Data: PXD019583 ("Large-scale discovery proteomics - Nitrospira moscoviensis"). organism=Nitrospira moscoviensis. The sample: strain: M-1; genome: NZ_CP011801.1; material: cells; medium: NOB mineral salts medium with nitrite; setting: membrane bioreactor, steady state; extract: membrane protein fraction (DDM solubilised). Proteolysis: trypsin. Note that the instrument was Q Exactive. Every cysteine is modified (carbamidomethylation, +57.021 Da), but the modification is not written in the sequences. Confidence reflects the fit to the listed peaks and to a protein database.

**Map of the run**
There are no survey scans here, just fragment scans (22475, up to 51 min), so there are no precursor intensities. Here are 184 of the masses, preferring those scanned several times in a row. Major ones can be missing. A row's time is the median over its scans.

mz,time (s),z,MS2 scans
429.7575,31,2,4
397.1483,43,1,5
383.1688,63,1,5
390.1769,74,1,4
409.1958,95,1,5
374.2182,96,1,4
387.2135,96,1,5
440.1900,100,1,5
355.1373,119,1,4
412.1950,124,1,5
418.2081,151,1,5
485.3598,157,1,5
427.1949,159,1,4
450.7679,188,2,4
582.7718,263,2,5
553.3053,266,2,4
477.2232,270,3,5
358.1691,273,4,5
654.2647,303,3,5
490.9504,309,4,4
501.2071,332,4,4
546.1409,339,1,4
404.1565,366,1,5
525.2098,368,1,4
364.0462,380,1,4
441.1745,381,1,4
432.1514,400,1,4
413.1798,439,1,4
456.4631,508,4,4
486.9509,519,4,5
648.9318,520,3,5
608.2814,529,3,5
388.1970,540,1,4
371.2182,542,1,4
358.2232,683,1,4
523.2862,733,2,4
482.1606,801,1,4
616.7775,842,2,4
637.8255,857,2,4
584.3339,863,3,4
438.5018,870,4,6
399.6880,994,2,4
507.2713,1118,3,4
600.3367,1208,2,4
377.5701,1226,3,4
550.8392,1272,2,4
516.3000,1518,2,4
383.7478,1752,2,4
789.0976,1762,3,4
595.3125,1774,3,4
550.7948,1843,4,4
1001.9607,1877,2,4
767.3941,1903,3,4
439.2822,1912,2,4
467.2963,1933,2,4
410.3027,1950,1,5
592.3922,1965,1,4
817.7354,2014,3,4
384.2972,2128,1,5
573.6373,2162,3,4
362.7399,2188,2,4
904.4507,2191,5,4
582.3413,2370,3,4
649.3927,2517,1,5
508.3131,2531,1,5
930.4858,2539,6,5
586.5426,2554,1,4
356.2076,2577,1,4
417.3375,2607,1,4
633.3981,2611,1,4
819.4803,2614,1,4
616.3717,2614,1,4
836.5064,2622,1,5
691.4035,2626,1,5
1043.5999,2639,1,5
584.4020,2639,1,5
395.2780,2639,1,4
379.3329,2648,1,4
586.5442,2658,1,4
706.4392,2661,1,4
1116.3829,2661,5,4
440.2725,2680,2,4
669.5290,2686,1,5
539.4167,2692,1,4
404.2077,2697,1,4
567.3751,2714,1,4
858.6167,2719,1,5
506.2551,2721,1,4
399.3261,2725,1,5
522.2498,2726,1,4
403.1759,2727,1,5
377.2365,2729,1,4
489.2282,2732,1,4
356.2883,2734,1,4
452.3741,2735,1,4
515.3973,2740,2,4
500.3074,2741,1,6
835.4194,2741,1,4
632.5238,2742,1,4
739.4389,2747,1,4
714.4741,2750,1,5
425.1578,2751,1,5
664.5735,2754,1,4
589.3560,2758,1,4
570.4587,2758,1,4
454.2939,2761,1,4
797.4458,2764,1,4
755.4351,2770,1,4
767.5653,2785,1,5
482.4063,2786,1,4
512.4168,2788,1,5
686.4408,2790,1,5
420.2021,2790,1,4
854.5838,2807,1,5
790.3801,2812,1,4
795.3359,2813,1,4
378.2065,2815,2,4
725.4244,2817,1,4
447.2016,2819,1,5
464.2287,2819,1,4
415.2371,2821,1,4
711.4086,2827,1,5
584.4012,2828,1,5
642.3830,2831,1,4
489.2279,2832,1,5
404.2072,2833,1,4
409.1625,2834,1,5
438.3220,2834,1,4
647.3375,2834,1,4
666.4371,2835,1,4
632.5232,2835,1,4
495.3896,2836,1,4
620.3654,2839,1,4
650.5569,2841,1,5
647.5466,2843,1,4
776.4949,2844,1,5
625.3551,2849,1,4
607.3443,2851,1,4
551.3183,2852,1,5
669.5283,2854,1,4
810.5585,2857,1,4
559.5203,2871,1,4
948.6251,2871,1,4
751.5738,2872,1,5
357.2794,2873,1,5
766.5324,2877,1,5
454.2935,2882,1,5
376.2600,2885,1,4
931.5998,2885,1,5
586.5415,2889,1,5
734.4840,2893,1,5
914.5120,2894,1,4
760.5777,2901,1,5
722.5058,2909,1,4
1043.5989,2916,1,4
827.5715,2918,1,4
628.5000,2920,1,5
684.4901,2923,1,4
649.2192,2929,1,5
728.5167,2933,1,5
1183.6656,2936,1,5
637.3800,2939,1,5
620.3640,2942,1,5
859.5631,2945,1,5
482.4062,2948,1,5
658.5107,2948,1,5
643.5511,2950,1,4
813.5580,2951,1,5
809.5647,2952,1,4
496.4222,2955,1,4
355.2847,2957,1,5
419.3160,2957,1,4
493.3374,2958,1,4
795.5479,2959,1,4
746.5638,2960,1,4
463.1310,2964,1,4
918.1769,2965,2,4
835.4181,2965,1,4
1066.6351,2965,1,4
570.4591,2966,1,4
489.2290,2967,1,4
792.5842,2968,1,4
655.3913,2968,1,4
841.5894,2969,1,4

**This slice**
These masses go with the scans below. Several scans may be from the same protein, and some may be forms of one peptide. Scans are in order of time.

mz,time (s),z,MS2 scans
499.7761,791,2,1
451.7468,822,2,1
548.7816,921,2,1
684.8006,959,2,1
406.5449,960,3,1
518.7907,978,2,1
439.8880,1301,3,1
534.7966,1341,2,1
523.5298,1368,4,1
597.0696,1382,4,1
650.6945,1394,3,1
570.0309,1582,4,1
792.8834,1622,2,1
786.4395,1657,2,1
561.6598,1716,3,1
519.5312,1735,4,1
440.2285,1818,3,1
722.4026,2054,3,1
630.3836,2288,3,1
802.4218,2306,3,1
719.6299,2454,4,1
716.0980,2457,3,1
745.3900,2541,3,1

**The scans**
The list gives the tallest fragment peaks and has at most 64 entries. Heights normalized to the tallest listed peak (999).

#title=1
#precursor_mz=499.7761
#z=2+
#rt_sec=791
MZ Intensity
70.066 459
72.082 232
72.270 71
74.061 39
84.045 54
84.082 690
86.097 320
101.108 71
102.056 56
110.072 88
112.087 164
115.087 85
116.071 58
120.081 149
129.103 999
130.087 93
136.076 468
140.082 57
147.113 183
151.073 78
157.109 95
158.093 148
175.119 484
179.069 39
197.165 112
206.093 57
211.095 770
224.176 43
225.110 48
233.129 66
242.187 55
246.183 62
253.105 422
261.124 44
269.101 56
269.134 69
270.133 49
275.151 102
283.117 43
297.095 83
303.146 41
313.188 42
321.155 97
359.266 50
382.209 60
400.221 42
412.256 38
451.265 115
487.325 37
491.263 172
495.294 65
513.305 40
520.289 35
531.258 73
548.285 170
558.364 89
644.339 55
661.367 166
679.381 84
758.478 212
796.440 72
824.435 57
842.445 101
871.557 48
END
Best candidate: RYVELYR 99%
From: Glycogen synthase (glgA, A0A0K2GFS6)
Assigned peaks:
72.082,V immonium
84.045,E-H2O immonium
86.097,L/I immonium
102.056,E immonium
112.087,R-NH3 immonium
136.076,Y immonium
157.109,y1-H2O
158.093,y1-NH3
175.119,y1
303.146,b2-NH3
321.155,y2-NH3
451.265,y3
491.263,prec-NH3++
520.289,a4
531.258,b4-NH3
548.285,b4
644.339,b5-NH3
661.367,b5
679.381,y5
796.440,a6
824.435,b6
842.445,y6
Likely interfering peptide: KITVAGALVK (2+, m/z 500.33): y1 147.113, b2 242.187, y2 246.183, y3 359.266, y5 487.325, y6 558.364, y8 758.478

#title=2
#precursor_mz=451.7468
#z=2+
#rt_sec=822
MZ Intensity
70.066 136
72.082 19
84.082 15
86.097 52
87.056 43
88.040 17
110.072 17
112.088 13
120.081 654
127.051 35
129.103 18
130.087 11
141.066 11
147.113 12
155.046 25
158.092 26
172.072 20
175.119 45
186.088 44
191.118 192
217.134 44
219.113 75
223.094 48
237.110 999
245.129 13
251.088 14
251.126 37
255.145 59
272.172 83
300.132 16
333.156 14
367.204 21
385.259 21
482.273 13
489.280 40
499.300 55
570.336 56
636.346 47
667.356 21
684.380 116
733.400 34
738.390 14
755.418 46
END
Best candidate: FANANIPR 99%
From: Hemoglobin-like protein HbN (Modular protein) (Modular protein) (NITMOv2_4131, A0A0K2GHS1) (or a close relative)
Assigned peaks:
70.066,P immonium
86.097,L/I immonium
87.056,N immonium
112.088,R-NH3 immonium
120.081,F immonium
158.092,y1-NH3
175.119,y1
186.088,internal-AN
191.118,a2
219.113,b2
255.145,y2-NH3
272.172,y2
300.132,internal-NAN
333.156,b3
385.259,y3
482.273,y4-NH3
499.300,y4
570.336,y5
667.356,y6-NH3
684.380,y6
738.390,y7-NH3
755.418,y7

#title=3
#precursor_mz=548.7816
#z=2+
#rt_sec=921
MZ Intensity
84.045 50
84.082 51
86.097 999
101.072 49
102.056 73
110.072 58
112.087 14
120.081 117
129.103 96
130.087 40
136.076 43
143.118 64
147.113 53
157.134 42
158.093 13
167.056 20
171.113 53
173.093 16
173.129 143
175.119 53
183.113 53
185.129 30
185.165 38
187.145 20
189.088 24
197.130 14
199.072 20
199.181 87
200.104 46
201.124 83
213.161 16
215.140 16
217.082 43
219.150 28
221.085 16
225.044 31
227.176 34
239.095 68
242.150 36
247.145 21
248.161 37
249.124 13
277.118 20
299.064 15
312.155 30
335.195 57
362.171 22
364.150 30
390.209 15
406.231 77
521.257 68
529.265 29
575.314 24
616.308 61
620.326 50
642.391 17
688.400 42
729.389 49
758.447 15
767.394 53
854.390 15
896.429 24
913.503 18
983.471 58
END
Best candidate: ISEFVDASTK 99%
From: GmrSD restriction endonucleases N-terminal domain-containing protein (NITMOv2_1306, A0A0K2GA33)
Assigned peaks:
84.045,E-H2O immonium
84.082,K-NH3 immonium
86.097,L/I immonium
102.056,E immonium
120.081,F immonium
129.103,y1-H2O
130.087,y1-NH3
147.113,y1
173.129,a2
183.113,b2-H2O
189.088,internal-ST
199.072,internal-SE-H2O
201.124,b2
217.082,internal-SE
219.150,internal-FV-CO
247.145,internal-FV
248.161,y2
249.124,internal-EF-CO
277.118,internal-EF
312.155,b3-H2O
335.195,y3
362.171,internal-FVD
364.150,internal-SEF
406.231,y4
521.257,y5
620.326,y6
767.394,y7
896.429,y8
983.471,y9

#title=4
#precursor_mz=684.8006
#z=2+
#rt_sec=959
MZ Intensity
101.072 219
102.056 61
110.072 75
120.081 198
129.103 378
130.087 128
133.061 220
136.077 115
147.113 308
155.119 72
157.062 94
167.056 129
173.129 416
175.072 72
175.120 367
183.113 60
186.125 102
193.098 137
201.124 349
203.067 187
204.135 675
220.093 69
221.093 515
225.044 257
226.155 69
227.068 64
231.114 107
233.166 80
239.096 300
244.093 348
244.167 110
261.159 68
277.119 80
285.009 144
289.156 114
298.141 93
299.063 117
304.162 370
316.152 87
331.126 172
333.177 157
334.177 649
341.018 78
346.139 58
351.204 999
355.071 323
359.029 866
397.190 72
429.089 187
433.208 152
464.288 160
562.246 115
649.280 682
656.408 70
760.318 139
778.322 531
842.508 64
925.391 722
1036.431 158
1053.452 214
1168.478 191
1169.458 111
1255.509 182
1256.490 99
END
Best candidate: LSDQFESEEER 99%
From: GmrSD restriction endonucleases N-terminal domain-containing protein (NITMOv2_1306, A0A0K2GA33)
Assigned peaks:
101.072,Q immonium
102.056,E immonium
120.081,F immonium
173.129,a2
175.120,y1
183.113,b2-H2O
201.124,b2
298.141,b3-H2O
304.162,y2
316.152,b3
331.126,internal-SDQ
433.208,y3
562.246,y4
649.280,y5
760.318,y6-H2O
778.322,y6
925.391,y7
1036.431,y8-NH3
1053.452,y8
1168.478,y9
1255.509,y10

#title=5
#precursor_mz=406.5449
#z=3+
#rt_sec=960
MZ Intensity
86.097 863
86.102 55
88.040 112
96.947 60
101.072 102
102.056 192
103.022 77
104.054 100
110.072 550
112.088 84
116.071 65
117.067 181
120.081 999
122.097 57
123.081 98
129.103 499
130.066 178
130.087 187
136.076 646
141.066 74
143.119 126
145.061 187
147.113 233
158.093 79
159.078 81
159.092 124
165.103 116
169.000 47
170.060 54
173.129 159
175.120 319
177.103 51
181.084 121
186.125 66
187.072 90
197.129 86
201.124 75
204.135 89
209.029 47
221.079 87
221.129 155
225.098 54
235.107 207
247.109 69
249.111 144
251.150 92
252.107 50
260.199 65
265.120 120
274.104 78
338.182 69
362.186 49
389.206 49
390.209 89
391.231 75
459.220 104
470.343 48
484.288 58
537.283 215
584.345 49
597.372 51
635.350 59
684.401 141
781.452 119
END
Best candidate: SGEYPSLSHLK 99%
From: Glycogen synthase (glgA, A0A0K2GFS6)
Assigned peaks:
86.097,L/I immonium
102.056,E immonium
110.072,H immonium
117.067,a2
129.103,y1-H2O
130.087,y1-NH3
136.076,Y immonium
145.061,b2
147.113,y1
260.199,y2
274.104,b3
338.182,internal-LSH
391.231,y7++
484.288,y4
537.283,y9++
597.372,y5
635.350,internal-PSLSHL
684.401,y6
781.452,y7

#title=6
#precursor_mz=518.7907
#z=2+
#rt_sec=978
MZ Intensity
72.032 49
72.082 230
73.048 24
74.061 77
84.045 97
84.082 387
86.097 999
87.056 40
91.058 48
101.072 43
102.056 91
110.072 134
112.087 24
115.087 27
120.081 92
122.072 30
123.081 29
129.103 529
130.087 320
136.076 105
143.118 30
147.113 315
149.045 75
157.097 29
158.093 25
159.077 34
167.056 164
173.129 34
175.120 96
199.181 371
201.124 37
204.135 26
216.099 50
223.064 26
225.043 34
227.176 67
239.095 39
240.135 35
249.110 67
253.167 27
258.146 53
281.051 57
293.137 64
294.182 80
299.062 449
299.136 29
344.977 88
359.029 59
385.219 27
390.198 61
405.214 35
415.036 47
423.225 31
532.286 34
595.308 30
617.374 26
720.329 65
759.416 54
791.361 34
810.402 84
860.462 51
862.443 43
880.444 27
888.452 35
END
Best candidate: LITNTAEFK 99%
From: Peptidase M48 domain-containing protein (NITMOv2_1069, A0A0K2G986)
Assigned peaks:
74.061,T immonium
84.045,E-H2O immonium
84.082,K-NH3 immonium
86.097,L/I immonium
87.056,N immonium
102.056,E immonium
120.081,F immonium
129.103,y1-H2O
130.087,y1-NH3
147.113,y1
199.181,a2
227.176,b2
294.182,y2
405.214,y3-H2O
423.225,y3
595.308,y5
810.402,y7

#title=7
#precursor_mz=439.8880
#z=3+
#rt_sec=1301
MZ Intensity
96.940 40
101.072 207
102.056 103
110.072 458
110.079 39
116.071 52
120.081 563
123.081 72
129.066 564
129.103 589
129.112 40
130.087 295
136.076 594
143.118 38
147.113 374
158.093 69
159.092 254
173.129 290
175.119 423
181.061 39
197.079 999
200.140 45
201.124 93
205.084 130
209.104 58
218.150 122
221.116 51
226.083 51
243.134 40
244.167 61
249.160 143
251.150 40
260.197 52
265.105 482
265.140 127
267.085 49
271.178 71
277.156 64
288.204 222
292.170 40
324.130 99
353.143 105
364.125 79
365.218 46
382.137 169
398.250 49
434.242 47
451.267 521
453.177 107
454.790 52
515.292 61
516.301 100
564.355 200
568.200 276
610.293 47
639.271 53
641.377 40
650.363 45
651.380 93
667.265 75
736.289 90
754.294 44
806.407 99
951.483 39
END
Best candidate: DEHADVSLYLR 99%
From: Biopolymer transport protein ExbD (exbD, A0A0K2GGM3)
Assigned peaks:
102.056,E immonium
110.072,H immonium
129.112,R immonium
136.076,Y immonium
158.093,y1-NH3
175.119,y1
271.178,y2-NH3
288.204,y2
324.130,internal-HAD
364.125,b3-H2O
382.137,b3
434.242,y3-NH3
451.267,y3
453.177,b4
564.355,y4
568.200,b5
639.271,a6
651.380,y5
667.265,b6
736.289,b7-H2O
754.294,b7

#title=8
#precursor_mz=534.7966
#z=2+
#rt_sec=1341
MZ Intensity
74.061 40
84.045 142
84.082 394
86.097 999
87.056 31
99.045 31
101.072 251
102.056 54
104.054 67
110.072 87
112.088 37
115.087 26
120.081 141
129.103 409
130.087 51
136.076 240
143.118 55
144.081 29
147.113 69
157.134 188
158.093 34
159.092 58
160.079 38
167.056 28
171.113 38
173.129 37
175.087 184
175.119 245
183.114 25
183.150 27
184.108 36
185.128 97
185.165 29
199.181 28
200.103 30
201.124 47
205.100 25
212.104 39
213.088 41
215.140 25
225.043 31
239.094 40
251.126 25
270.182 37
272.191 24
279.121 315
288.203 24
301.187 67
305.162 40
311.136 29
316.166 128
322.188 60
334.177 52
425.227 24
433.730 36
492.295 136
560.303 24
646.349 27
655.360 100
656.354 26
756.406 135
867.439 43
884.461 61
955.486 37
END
Best candidate: LAQTYGIFR 99%
From: Uncharacterized protein (NITMOv2_1173, A0A0K2G9R6)
Assigned peaks:
74.061,T immonium
84.045,Q-NH3 immonium
86.097,L/I immonium
101.072,Q immonium
112.088,R-NH3 immonium
120.081,F immonium
136.076,Y immonium
143.118,internal-GI-CO
157.134,a2
158.093,y1-NH3
171.113,internal-GI
175.119,y1
185.128,b2
200.103,internal-AQ
305.162,y2-NH3
322.188,y2
334.177,internal-YGI
433.730,y7-H2O++
492.295,y4
655.360,y5
756.406,y6
867.439,y7-NH3
884.461,y7

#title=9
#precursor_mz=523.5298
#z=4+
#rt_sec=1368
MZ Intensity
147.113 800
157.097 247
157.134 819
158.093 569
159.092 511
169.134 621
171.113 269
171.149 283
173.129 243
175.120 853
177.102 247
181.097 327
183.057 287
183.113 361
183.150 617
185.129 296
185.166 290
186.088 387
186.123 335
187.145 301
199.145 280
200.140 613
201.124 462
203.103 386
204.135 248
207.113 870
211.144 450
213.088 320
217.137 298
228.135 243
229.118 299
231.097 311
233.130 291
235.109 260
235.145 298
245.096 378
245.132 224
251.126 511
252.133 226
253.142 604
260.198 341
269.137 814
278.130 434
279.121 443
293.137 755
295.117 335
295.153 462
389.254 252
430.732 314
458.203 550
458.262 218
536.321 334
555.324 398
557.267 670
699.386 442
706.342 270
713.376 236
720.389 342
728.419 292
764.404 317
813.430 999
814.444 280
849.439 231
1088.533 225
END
Best candidate: ADRDVPYGVVVQVM(ox)DGVKK 60%
From: Biopolymer transport protein ExbD (exbD, A0A0K2GGM3), if the peptide is right
Assigned peaks:
147.113,y1
458.203,b4
557.267,b5

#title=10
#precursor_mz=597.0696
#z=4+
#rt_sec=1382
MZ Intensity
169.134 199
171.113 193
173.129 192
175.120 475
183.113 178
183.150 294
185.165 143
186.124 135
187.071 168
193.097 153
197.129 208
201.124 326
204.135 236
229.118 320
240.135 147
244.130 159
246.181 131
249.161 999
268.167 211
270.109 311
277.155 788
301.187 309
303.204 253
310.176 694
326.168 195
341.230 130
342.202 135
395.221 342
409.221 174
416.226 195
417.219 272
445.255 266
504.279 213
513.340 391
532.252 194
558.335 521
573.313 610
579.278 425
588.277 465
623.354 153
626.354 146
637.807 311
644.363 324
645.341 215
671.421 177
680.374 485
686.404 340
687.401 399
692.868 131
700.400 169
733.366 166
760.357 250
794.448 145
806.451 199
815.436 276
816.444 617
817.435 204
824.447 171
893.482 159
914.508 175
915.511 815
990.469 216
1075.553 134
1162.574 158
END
Best candidate: KDIVTSPTASGPDGRLPLPGDYK via the M+1 peak 60%
From: Hemoglobin-like protein HbN (Modular protein) (Modular protein) (NITMOv2_4131, A0A0K2GHS1) (or a close relative), if the peptide is right
Assigned peaks:
244.130,b2
310.176,y2
579.278,y5
626.354,b6-H2O
644.363,b6
692.868,y13++
733.366,b15-NH3++
824.447,b8-H2O

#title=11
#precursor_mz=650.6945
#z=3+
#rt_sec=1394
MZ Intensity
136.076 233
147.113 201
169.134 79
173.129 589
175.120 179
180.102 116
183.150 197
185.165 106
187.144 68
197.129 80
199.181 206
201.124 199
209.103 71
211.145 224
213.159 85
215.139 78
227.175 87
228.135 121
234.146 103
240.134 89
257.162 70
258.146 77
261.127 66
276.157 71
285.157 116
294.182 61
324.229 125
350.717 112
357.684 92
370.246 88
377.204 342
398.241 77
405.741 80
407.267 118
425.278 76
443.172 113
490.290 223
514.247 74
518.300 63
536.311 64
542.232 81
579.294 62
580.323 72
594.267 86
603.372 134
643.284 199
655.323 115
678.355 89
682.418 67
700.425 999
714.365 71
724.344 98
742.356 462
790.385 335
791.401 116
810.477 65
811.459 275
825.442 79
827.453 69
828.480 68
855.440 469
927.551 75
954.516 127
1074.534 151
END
Best candidate: unknown

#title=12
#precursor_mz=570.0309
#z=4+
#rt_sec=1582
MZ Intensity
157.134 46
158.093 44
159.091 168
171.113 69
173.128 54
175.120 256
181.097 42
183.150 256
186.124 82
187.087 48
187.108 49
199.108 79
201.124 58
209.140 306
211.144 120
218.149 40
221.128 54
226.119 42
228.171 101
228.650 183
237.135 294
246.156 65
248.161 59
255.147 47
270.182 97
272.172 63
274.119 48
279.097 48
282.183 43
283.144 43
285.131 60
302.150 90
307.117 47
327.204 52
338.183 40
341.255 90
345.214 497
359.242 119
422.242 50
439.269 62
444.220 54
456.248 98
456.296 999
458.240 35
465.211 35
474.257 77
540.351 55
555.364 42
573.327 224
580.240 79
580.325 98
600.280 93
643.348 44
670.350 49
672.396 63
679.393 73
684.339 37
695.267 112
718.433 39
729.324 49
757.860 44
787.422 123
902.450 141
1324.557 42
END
Best candidate: HVTFDEQTGKDWDYVPLAR 99%
From: Uncharacterized protein (NITMOv2_1173, A0A0K2G9R6)
Assigned peaks:
158.093,y1-NH3
159.091,W immonium
173.128,internal-VT-CO
175.120,y1
183.150,internal-PL-CO
186.124,internal-GK
201.124,internal-VT
209.140,a2
211.144,internal-PL
228.650,y4++
237.135,b2
246.156,y2
279.097,internal-DY
282.183,internal-PLA
338.183,b3
359.242,y3
439.269,y4-NH3
456.296,y4
555.364,y5
600.280,b5
718.433,y6
729.324,b6

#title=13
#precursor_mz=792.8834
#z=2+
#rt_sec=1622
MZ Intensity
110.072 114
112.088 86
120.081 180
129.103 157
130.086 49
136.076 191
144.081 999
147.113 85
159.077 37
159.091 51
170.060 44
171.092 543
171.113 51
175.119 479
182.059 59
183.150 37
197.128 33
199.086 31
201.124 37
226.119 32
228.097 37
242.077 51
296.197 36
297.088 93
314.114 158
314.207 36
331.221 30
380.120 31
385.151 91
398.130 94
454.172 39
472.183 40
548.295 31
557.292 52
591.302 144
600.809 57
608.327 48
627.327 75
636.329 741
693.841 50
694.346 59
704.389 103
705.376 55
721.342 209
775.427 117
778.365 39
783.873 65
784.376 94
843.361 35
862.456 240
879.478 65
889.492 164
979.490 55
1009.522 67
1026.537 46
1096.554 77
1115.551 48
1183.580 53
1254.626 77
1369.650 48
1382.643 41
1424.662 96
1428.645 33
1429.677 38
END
Best candidate: no reliable match

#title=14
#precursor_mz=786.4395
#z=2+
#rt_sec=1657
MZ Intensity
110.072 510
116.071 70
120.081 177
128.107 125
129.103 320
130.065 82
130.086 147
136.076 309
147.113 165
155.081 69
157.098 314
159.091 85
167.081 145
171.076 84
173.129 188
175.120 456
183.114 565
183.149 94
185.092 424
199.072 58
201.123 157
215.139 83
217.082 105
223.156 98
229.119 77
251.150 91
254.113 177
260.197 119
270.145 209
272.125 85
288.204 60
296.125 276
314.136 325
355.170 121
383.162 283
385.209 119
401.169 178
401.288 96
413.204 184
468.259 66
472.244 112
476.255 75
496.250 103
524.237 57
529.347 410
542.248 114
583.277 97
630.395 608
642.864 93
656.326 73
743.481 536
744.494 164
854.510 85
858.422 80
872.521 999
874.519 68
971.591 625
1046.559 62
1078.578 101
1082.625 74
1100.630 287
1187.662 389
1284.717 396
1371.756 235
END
Best candidate: VTSPSEVELTGALIR 99%
From: Uncharacterized protein (NITMOv2_1173, A0A0K2G9R6)
Assigned peaks:
157.098,internal-SP-CO
167.081,internal-SP-H2O
173.129,a2
175.120,y1
183.114,b2-H2O
185.092,internal-SP
199.072,internal-SE-H2O
201.123,b2
215.139,internal-LT
217.082,internal-SE
229.119,internal-EV
254.113,internal-SPS-H2O
270.145,b3-H2O
272.125,internal-SPS
288.204,y2
296.125,internal-PSE-H2O
314.136,internal-PSE
385.209,b4
401.169,internal-SPSE
401.288,y3
413.204,internal-PSEV
472.244,b5
529.347,y5
542.248,internal-PSEVE
583.277,b6-H2O
630.395,y6
642.864,y12++
743.481,y7
854.510,y8-H2O
872.521,y8
971.591,y9
1082.625,y10-H2O
1100.630,y10
1187.662,y11
1284.717,y12
1371.756,y13

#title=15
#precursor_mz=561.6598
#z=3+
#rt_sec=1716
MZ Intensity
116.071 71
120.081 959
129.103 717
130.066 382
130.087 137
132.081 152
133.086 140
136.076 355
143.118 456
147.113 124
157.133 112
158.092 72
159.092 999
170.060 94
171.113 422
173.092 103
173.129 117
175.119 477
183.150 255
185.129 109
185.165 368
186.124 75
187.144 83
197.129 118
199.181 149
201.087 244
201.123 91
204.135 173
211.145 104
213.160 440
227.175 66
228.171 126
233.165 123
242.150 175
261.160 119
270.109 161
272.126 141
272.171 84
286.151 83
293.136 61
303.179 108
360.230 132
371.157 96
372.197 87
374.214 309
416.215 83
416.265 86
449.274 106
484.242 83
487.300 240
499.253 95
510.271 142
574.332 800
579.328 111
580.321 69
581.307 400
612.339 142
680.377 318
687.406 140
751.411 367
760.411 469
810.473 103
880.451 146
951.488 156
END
Best candidate: VLVKPGDTLWSLAQR 99%
From: LysM domain-containing protein (NITMOv2_3366, A0A0K2GFM2)
Assigned peaks:
158.092,y1-NH3
159.092,W immonium
175.119,y1
185.165,a2
213.160,b2
270.109,internal-PGD
286.151,y2-NH3
303.179,y2
371.157,internal-PGDT
372.197,y6-NH3++
374.214,y3
484.242,internal-PGDTL
487.300,y4
574.332,y5
760.411,y6
810.473,b8

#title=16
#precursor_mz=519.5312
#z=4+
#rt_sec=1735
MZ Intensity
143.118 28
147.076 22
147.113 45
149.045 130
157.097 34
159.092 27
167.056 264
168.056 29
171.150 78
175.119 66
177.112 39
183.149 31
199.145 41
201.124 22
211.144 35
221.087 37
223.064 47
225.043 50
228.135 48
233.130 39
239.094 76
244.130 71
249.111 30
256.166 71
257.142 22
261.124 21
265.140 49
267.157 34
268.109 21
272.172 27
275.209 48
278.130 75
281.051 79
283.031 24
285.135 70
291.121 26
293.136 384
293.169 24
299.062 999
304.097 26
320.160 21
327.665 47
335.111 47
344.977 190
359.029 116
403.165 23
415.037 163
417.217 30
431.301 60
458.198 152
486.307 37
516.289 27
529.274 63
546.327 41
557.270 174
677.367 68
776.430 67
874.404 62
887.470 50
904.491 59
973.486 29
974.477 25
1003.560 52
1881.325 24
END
Best candidate: ADRDVPYGVVVQVMDGVKK 99%
From: Biopolymer transport protein ExbD (exbD, A0A0K2GGM3)
Assigned peaks:
147.113,y1
221.087,b4-NH3++
256.166,internal-GVV
275.209,y2
304.097,internal-MDG
320.160,internal-YGV
327.665,b6++
403.165,internal-VMDG
417.217,internal-VPYG
431.301,y4
458.198,b4
529.274,a5
546.327,y5
557.270,b5
677.367,y6
776.430,y7
874.404,b8
887.470,y8-NH3
904.491,y8
973.486,b9
1003.560,y9

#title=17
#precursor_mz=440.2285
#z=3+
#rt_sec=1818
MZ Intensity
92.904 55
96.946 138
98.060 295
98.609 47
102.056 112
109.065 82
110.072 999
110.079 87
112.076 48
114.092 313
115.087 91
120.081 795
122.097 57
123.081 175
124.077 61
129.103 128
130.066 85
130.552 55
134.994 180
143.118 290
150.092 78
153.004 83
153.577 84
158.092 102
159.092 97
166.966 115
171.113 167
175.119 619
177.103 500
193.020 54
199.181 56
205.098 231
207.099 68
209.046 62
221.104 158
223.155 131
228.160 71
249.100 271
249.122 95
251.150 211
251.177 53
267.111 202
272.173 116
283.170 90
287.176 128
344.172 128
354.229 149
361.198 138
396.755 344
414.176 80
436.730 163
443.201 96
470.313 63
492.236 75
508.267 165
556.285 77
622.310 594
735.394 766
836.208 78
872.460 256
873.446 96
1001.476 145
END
Best candidate: LGFEHLNFWR 99%
From: GmrSD restriction endonucleases N-terminal domain-containing protein (NITMOv2_1306, A0A0K2GA33)
Assigned peaks:
102.056,E immonium
110.072,H immonium
120.081,F immonium
143.118,a2
158.092,y1-NH3
159.092,W immonium
171.113,b2
175.119,y1
177.103,internal-GF-CO
205.098,internal-GF
223.155,internal-HL-CO
249.100,internal-EH-H2O
251.150,internal-HL
267.111,internal-EH
344.172,y2-NH3
361.198,y2
414.176,internal-FEH
436.730,y6++
508.267,y3
622.310,y4
735.394,y5
872.460,y6

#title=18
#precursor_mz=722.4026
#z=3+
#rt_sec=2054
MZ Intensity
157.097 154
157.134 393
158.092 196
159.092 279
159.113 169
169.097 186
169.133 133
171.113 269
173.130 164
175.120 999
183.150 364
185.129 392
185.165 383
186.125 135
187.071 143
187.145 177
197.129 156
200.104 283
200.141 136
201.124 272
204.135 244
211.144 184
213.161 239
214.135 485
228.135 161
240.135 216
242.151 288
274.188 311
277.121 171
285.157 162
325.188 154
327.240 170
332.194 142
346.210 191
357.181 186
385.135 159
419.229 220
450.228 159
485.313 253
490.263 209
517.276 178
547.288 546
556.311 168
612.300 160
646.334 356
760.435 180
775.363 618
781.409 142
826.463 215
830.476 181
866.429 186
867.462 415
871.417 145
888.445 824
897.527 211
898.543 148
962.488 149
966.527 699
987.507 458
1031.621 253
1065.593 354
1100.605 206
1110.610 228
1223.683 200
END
Best candidate: ALGLKPGDDVVLVLEENEVR 99%
From: Transcriptional regulator, AbrB family (NITMOv2_3010, A0A0K2GEP4)
Assigned peaks:
157.134,a2
158.092,y1-NH3
175.120,y1
185.129,b2
242.151,b3
274.188,y2
385.135,internal-PGDD
517.276,y4
760.435,b15++
775.363,y6
867.462,b9
871.417,y7-NH3
888.445,y7
966.527,b10
987.507,y8
1065.593,b11
1100.605,y9

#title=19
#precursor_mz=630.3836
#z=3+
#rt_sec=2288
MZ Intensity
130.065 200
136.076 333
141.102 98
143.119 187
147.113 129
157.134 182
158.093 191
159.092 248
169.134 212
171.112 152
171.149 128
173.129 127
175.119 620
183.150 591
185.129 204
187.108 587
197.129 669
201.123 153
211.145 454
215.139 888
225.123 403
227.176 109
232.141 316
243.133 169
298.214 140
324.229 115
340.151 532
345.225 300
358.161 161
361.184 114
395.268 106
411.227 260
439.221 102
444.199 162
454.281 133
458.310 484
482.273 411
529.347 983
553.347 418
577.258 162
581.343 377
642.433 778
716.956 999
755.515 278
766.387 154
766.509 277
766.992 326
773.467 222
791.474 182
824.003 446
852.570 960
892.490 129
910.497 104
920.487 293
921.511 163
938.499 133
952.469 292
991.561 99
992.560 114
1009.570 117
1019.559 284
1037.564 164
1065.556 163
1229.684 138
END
Best candidate: ELDVPVREVPLLALIGR 99%
From: Glycogen synthase (glgA, A0A0K2GFS6)
Assigned peaks:
143.119,internal-IG-CO
157.134,internal-LA-CO
158.093,y1-NH3
169.134,internal-VP-CO
171.112,internal-IG
175.119,y1
183.150,internal-PL-CO
185.129,internal-LA
197.129,internal-VP
211.145,internal-PL
215.139,a2
225.123,b2-H2O
227.176,internal-LL
232.141,y2
243.133,b2
298.214,internal-LLA
324.229,internal-PLL
340.151,b3-H2O
345.225,y3
358.161,b3
395.268,internal-PLLA
411.227,internal-DVPV
439.221,b4-H2O
458.310,y4
482.273,internal-PVRE
529.347,y5
581.343,internal-PVREV
642.433,y6
716.956,y13++
755.515,y7
824.003,y15++
852.570,y8
910.497,a8
920.487,b8-H2O
938.499,b8
1009.570,a9
1019.559,b9-H2O
1037.564,b9
1229.684,b11-H2O

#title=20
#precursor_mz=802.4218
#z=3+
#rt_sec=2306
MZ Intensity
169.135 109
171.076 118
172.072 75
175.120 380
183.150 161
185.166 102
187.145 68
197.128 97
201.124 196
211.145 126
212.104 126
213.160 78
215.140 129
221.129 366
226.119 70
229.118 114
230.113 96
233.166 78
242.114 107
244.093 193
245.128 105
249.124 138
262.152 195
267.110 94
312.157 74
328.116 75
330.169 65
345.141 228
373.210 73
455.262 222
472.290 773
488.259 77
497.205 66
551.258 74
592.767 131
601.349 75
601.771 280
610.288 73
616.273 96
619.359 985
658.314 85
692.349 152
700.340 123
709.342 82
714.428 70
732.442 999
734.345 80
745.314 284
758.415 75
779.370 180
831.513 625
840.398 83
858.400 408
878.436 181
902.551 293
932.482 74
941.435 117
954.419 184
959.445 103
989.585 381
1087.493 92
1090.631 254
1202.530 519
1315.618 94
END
Best candidate: TFTEHEITQDLTSAVLFPLSR 99%
From: Uncharacterized protein (NITMOv2_1173, A0A0K2G9R6)
Assigned peaks:
175.120,y1
183.150,internal-PL-CO
185.166,internal-VL-CO
187.145,internal-IT-CO
197.128,internal-IT-H2O
201.124,internal-LS
211.145,internal-PL
212.104,internal-TQ-H2O
213.160,internal-VL
215.140,internal-IT
221.129,a2
229.118,internal-DL
230.113,internal-TQ
244.093,internal-QD
245.128,y2-NH3
249.124,b2
262.152,y2
267.110,internal-EH
312.157,internal-DLT-H2O
330.169,internal-DLT
345.141,internal-TQD
373.210,internal-LTSA
455.262,y4-NH3
472.290,y4
592.767,b10-H2O++
601.349,y5-H2O
601.771,b10++
616.273,b5
619.359,y5
658.314,b11++
714.428,y6-H2O
732.442,y6
745.314,b6
831.513,y7
840.398,b7-H2O
858.400,b7
902.551,y8
941.435,b8-H2O
959.445,b8
989.585,y9
1090.631,y10
1202.530,b10
1315.618,b11

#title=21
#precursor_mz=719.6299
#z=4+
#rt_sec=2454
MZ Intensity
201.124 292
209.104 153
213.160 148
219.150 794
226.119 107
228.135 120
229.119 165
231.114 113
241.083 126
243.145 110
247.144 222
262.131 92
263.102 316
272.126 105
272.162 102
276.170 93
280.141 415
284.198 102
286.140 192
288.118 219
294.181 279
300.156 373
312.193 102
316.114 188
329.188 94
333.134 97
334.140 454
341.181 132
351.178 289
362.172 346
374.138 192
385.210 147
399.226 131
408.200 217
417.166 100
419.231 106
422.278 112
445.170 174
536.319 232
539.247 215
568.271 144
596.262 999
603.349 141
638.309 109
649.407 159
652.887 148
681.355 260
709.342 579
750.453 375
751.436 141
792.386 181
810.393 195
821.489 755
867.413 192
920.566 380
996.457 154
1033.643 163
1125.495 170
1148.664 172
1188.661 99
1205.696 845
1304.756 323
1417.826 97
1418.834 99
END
Best candidate: AAHAGMGITGEEFDALVGDLVATLNKFK 90%
From: Hemoglobin-like protein HbN (Modular protein) (Modular protein) (NITMOv2_4131, A0A0K2GHS1) (or a close relative)
Assigned peaks:
201.124,internal-DL-CO
209.104,internal-AH
213.160,internal-LV
228.135,internal-LN
229.119,internal-DL
243.145,internal-NK
262.131,b3-H2O
263.102,internal-FD
272.126,internal-VGD
272.162,internal-GIT
276.170,y2-H2O
280.141,b3
284.198,internal-ALV
286.140,internal-GDL
288.118,internal-TGE
294.181,y2
300.156,internal-DAL
316.114,internal-GEE
334.140,internal-FDA
351.178,b4
385.210,internal-LVGD
399.226,internal-DALV
408.200,b5
422.278,y3
536.319,y4
539.247,b6
568.271,a7
596.262,b7
603.349,y11++
649.407,y5
652.887,y12++
681.355,a8
709.342,b8
750.453,y6
792.386,b9-H2O
810.393,b9
821.489,y7
867.413,b10
920.566,y8
996.457,b11
1033.643,y9
1125.495,b12
1148.664,y10
1188.661,y11-NH3
1205.696,y11
1304.756,y12
1417.826,y13
1418.834,y13 iso1

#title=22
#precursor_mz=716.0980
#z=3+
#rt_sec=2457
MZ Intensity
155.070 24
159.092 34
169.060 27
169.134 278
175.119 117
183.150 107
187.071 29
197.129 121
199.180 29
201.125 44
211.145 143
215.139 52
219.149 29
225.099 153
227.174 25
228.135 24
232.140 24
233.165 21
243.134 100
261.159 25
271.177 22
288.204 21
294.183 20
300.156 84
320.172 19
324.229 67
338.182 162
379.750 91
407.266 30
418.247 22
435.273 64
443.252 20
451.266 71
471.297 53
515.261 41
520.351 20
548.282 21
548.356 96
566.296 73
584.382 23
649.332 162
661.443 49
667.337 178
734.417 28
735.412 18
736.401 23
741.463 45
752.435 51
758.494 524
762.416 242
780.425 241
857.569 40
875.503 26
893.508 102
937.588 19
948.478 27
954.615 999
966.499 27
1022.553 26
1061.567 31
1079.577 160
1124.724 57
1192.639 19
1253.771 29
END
Best candidate: SHLLDTILEGLPVPLIFIR 99%
From: GmrSD restriction endonucleases N-terminal domain-containing protein (NITMOv2_1306, A0A0K2GA33)
Assigned peaks:
169.060,internal-EG-H2O
169.134,internal-PV-CO
175.119,y1
183.150,internal-LP-CO
187.071,internal-EG
197.129,internal-PV
199.180,internal-LL-CO
211.145,internal-LP
215.139,internal-TI
225.099,b2
227.174,internal-LL
233.165,internal-IF-CO
243.134,internal-LE
261.159,internal-IF
271.177,y2-NH3
288.204,y2
294.183,internal-PVP
300.156,internal-LEG
320.172,b3-H2O
324.229,internal-PLI
338.182,b3
379.750,y6++
407.266,internal-LPVP
418.247,y3-NH3
435.273,y3
443.252,internal-LLDT
451.266,b4
471.297,internal-PLIF
520.351,internal-PVPLI
548.282,b5-H2O
548.356,y4
566.296,b5
584.382,internal-PLIFI
649.332,b6-H2O
661.443,y5
667.337,b6
734.417,b14-H2O++
741.463,y6-NH3
752.435,a7
758.494,y6
762.416,b7-H2O
780.425,b7
857.569,y7
875.503,b8-H2O
893.508,b8
937.588,y8-NH3
954.615,y8
1022.553,b9
1061.567,b10-H2O
1079.577,b10
1124.724,y10
1253.771,y11

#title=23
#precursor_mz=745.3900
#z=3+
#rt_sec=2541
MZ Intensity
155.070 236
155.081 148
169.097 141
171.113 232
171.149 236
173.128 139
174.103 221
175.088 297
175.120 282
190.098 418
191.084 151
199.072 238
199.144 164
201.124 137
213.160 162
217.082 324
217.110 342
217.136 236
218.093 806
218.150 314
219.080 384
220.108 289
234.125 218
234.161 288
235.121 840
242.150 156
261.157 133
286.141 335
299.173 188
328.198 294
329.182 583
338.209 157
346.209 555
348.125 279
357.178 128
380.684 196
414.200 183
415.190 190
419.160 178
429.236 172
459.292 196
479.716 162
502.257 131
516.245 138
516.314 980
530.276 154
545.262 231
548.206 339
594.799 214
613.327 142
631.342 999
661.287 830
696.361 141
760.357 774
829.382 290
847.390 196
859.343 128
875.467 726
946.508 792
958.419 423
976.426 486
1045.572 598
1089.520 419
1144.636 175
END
Best candidate: M(ox)AEAELVSELVVAMLDGLQAK via the M+1 peak 99%
From: GmrSD restriction endonucleases N-terminal domain-containing protein (NITMOv2_1306, A0A0K2GA33)
Assigned peaks:
155.081,b2-CH4SO
171.113,internal-VA
171.149,internal-VV-CO
191.084,a2
199.072,internal-SE-H2O
199.144,internal-VV
201.124,y2-NH3
213.160,internal-LV
217.082,internal-SE
218.150,y2
219.080,b2
242.150,internal-LQ
286.141,internal-LDG
299.173,internal-GLQ
328.198,y3-H2O
329.182,y3-NH3
346.209,y3
348.125,b3
414.200,internal-DGLQ
419.160,b4
429.236,y8-H2O++
459.292,y4
516.314,y5
548.206,b5
613.327,y6-H2O
631.342,y6
661.287,b6
696.361,b7-CH4SO
760.357,b7
829.382,b8-H2O
847.390,b8
875.467,y8
946.508,y9
958.419,b9-H2O
976.426,b9
1045.572,y10
1089.520,b10
1144.636,y11

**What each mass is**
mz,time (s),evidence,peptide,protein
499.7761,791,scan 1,RYVELYR,glgA
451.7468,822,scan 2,FANANIPR,Hemoglobin-like protein HbN (Modular protein) (Modular protein) (A0A0K2GHS1) (or a close relative)
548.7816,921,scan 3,ISEFVDASTK,GmrSD restriction endonucleases N-terminal domain-containing protein (A0A0K2GA33)
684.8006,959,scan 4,LSDQFESEEER,GmrSD restriction endonucleases N-terminal domain-containing protein (A0A0K2GA33)
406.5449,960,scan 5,SGEYPSLSHLK,glgA
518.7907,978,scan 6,LITNTAEFK,Peptidase M48 domain-containing protein (A0A0K2G986)
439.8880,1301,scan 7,DEHADVSLYLR,exbD
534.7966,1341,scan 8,LAQTYGIFR,Uncharacterized protein (A0A0K2G9R6)
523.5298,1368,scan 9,ADRDVPYGVVVQVM(ox)DGVKK (uncertain),"exbD, if the peptide is right"
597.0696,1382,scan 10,KDIVTSPTASGPDGRLPLPGDYK via the M+1 peak (uncertain),"Hemoglobin-like protein HbN (Modular protein) (Modular protein) (A0A0K2GHS1) (or a close relative), if the peptide is right"
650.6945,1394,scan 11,not assigned,-
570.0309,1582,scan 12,HVTFDEQTGKDWDYVPLAR,Uncharacterized protein (A0A0K2G9R6)
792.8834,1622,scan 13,not assigned,-
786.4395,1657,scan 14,VTSPSEVELTGALIR,Uncharacterized protein (A0A0K2G9R6)
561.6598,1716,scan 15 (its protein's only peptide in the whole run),VLVKPGDTLWSLAQR,LysM domain-containing protein (A0A0K2GFM2) (rests on one peptide)
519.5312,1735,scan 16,ADRDVPYGVVVQVMDGVKK,exbD
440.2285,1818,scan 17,LGFEHLNFWR,GmrSD restriction endonucleases N-terminal domain-containing protein (A0A0K2GA33)
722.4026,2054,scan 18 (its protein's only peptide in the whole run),ALGLKPGDDVVLVLEENEVR,"Transcriptional regulator, AbrB family (A0A0K2GEP4) (rests on one peptide)"
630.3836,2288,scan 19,ELDVPVREVPLLALIGR,glgA
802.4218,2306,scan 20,TFTEHEITQDLTSAVLFPLSR,Uncharacterized protein (A0A0K2G9R6)
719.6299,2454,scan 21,AAHAGMGITGEEFDALVGDLVATLNKFK,Hemoglobin-like protein HbN (Modular protein) (Modular protein) (A0A0K2GHS1) (or a close relative)
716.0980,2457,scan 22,SHLLDTILEGLPVPLIFIR,GmrSD restriction endonucleases N-terminal domain-containing protein (A0A0K2GA33)
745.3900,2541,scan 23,M(ox)AEAELVSELVVAMLDGLQAK via the M+1 peak,GmrSD restriction endonucleases N-terminal domain-containing protein (A0A0K2GA33)

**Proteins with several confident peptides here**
- Scans 1, 5 and 19: 3 peptides of Glycogen synthase (glgA, A0A0K2GFS6). These scans cover residues 165-175, 301-317 and 485-491 of its 493 residues.
- Scans 2 and 21: 2 peptides of Hemoglobin-like protein HbN (Modular protein) (Modular protein) (NITMOv2_4131, A0A0K2GHS1). These scans cover residues 68-75 and 101-128 of its 306 residues. Scan 10 may belong here too.
- Scans 3, 4, 17, 22 and 23: 5 peptides of GmrSD restriction endonucleases N-terminal domain-containing protein (NITMOv2_1306, A0A0K2GA33). These scans cover residues 41-59, 175-184, 197-217 and 309-329 of its 352 residues.
- Scans 7 and 16: 2 peptides of Biopolymer transport protein ExbD (exbD, A0A0K2GGM3). These scans cover residues 90-119 of its 147 residues. Scan 9 may belong here too.
- Scans 8, 12, 14 and 20: 4 peptides of Uncharacterized protein (NITMOv2_1173, A0A0K2G9R6). These scans cover residues 163-171, 186-200 and 334-373 of its 507 residues.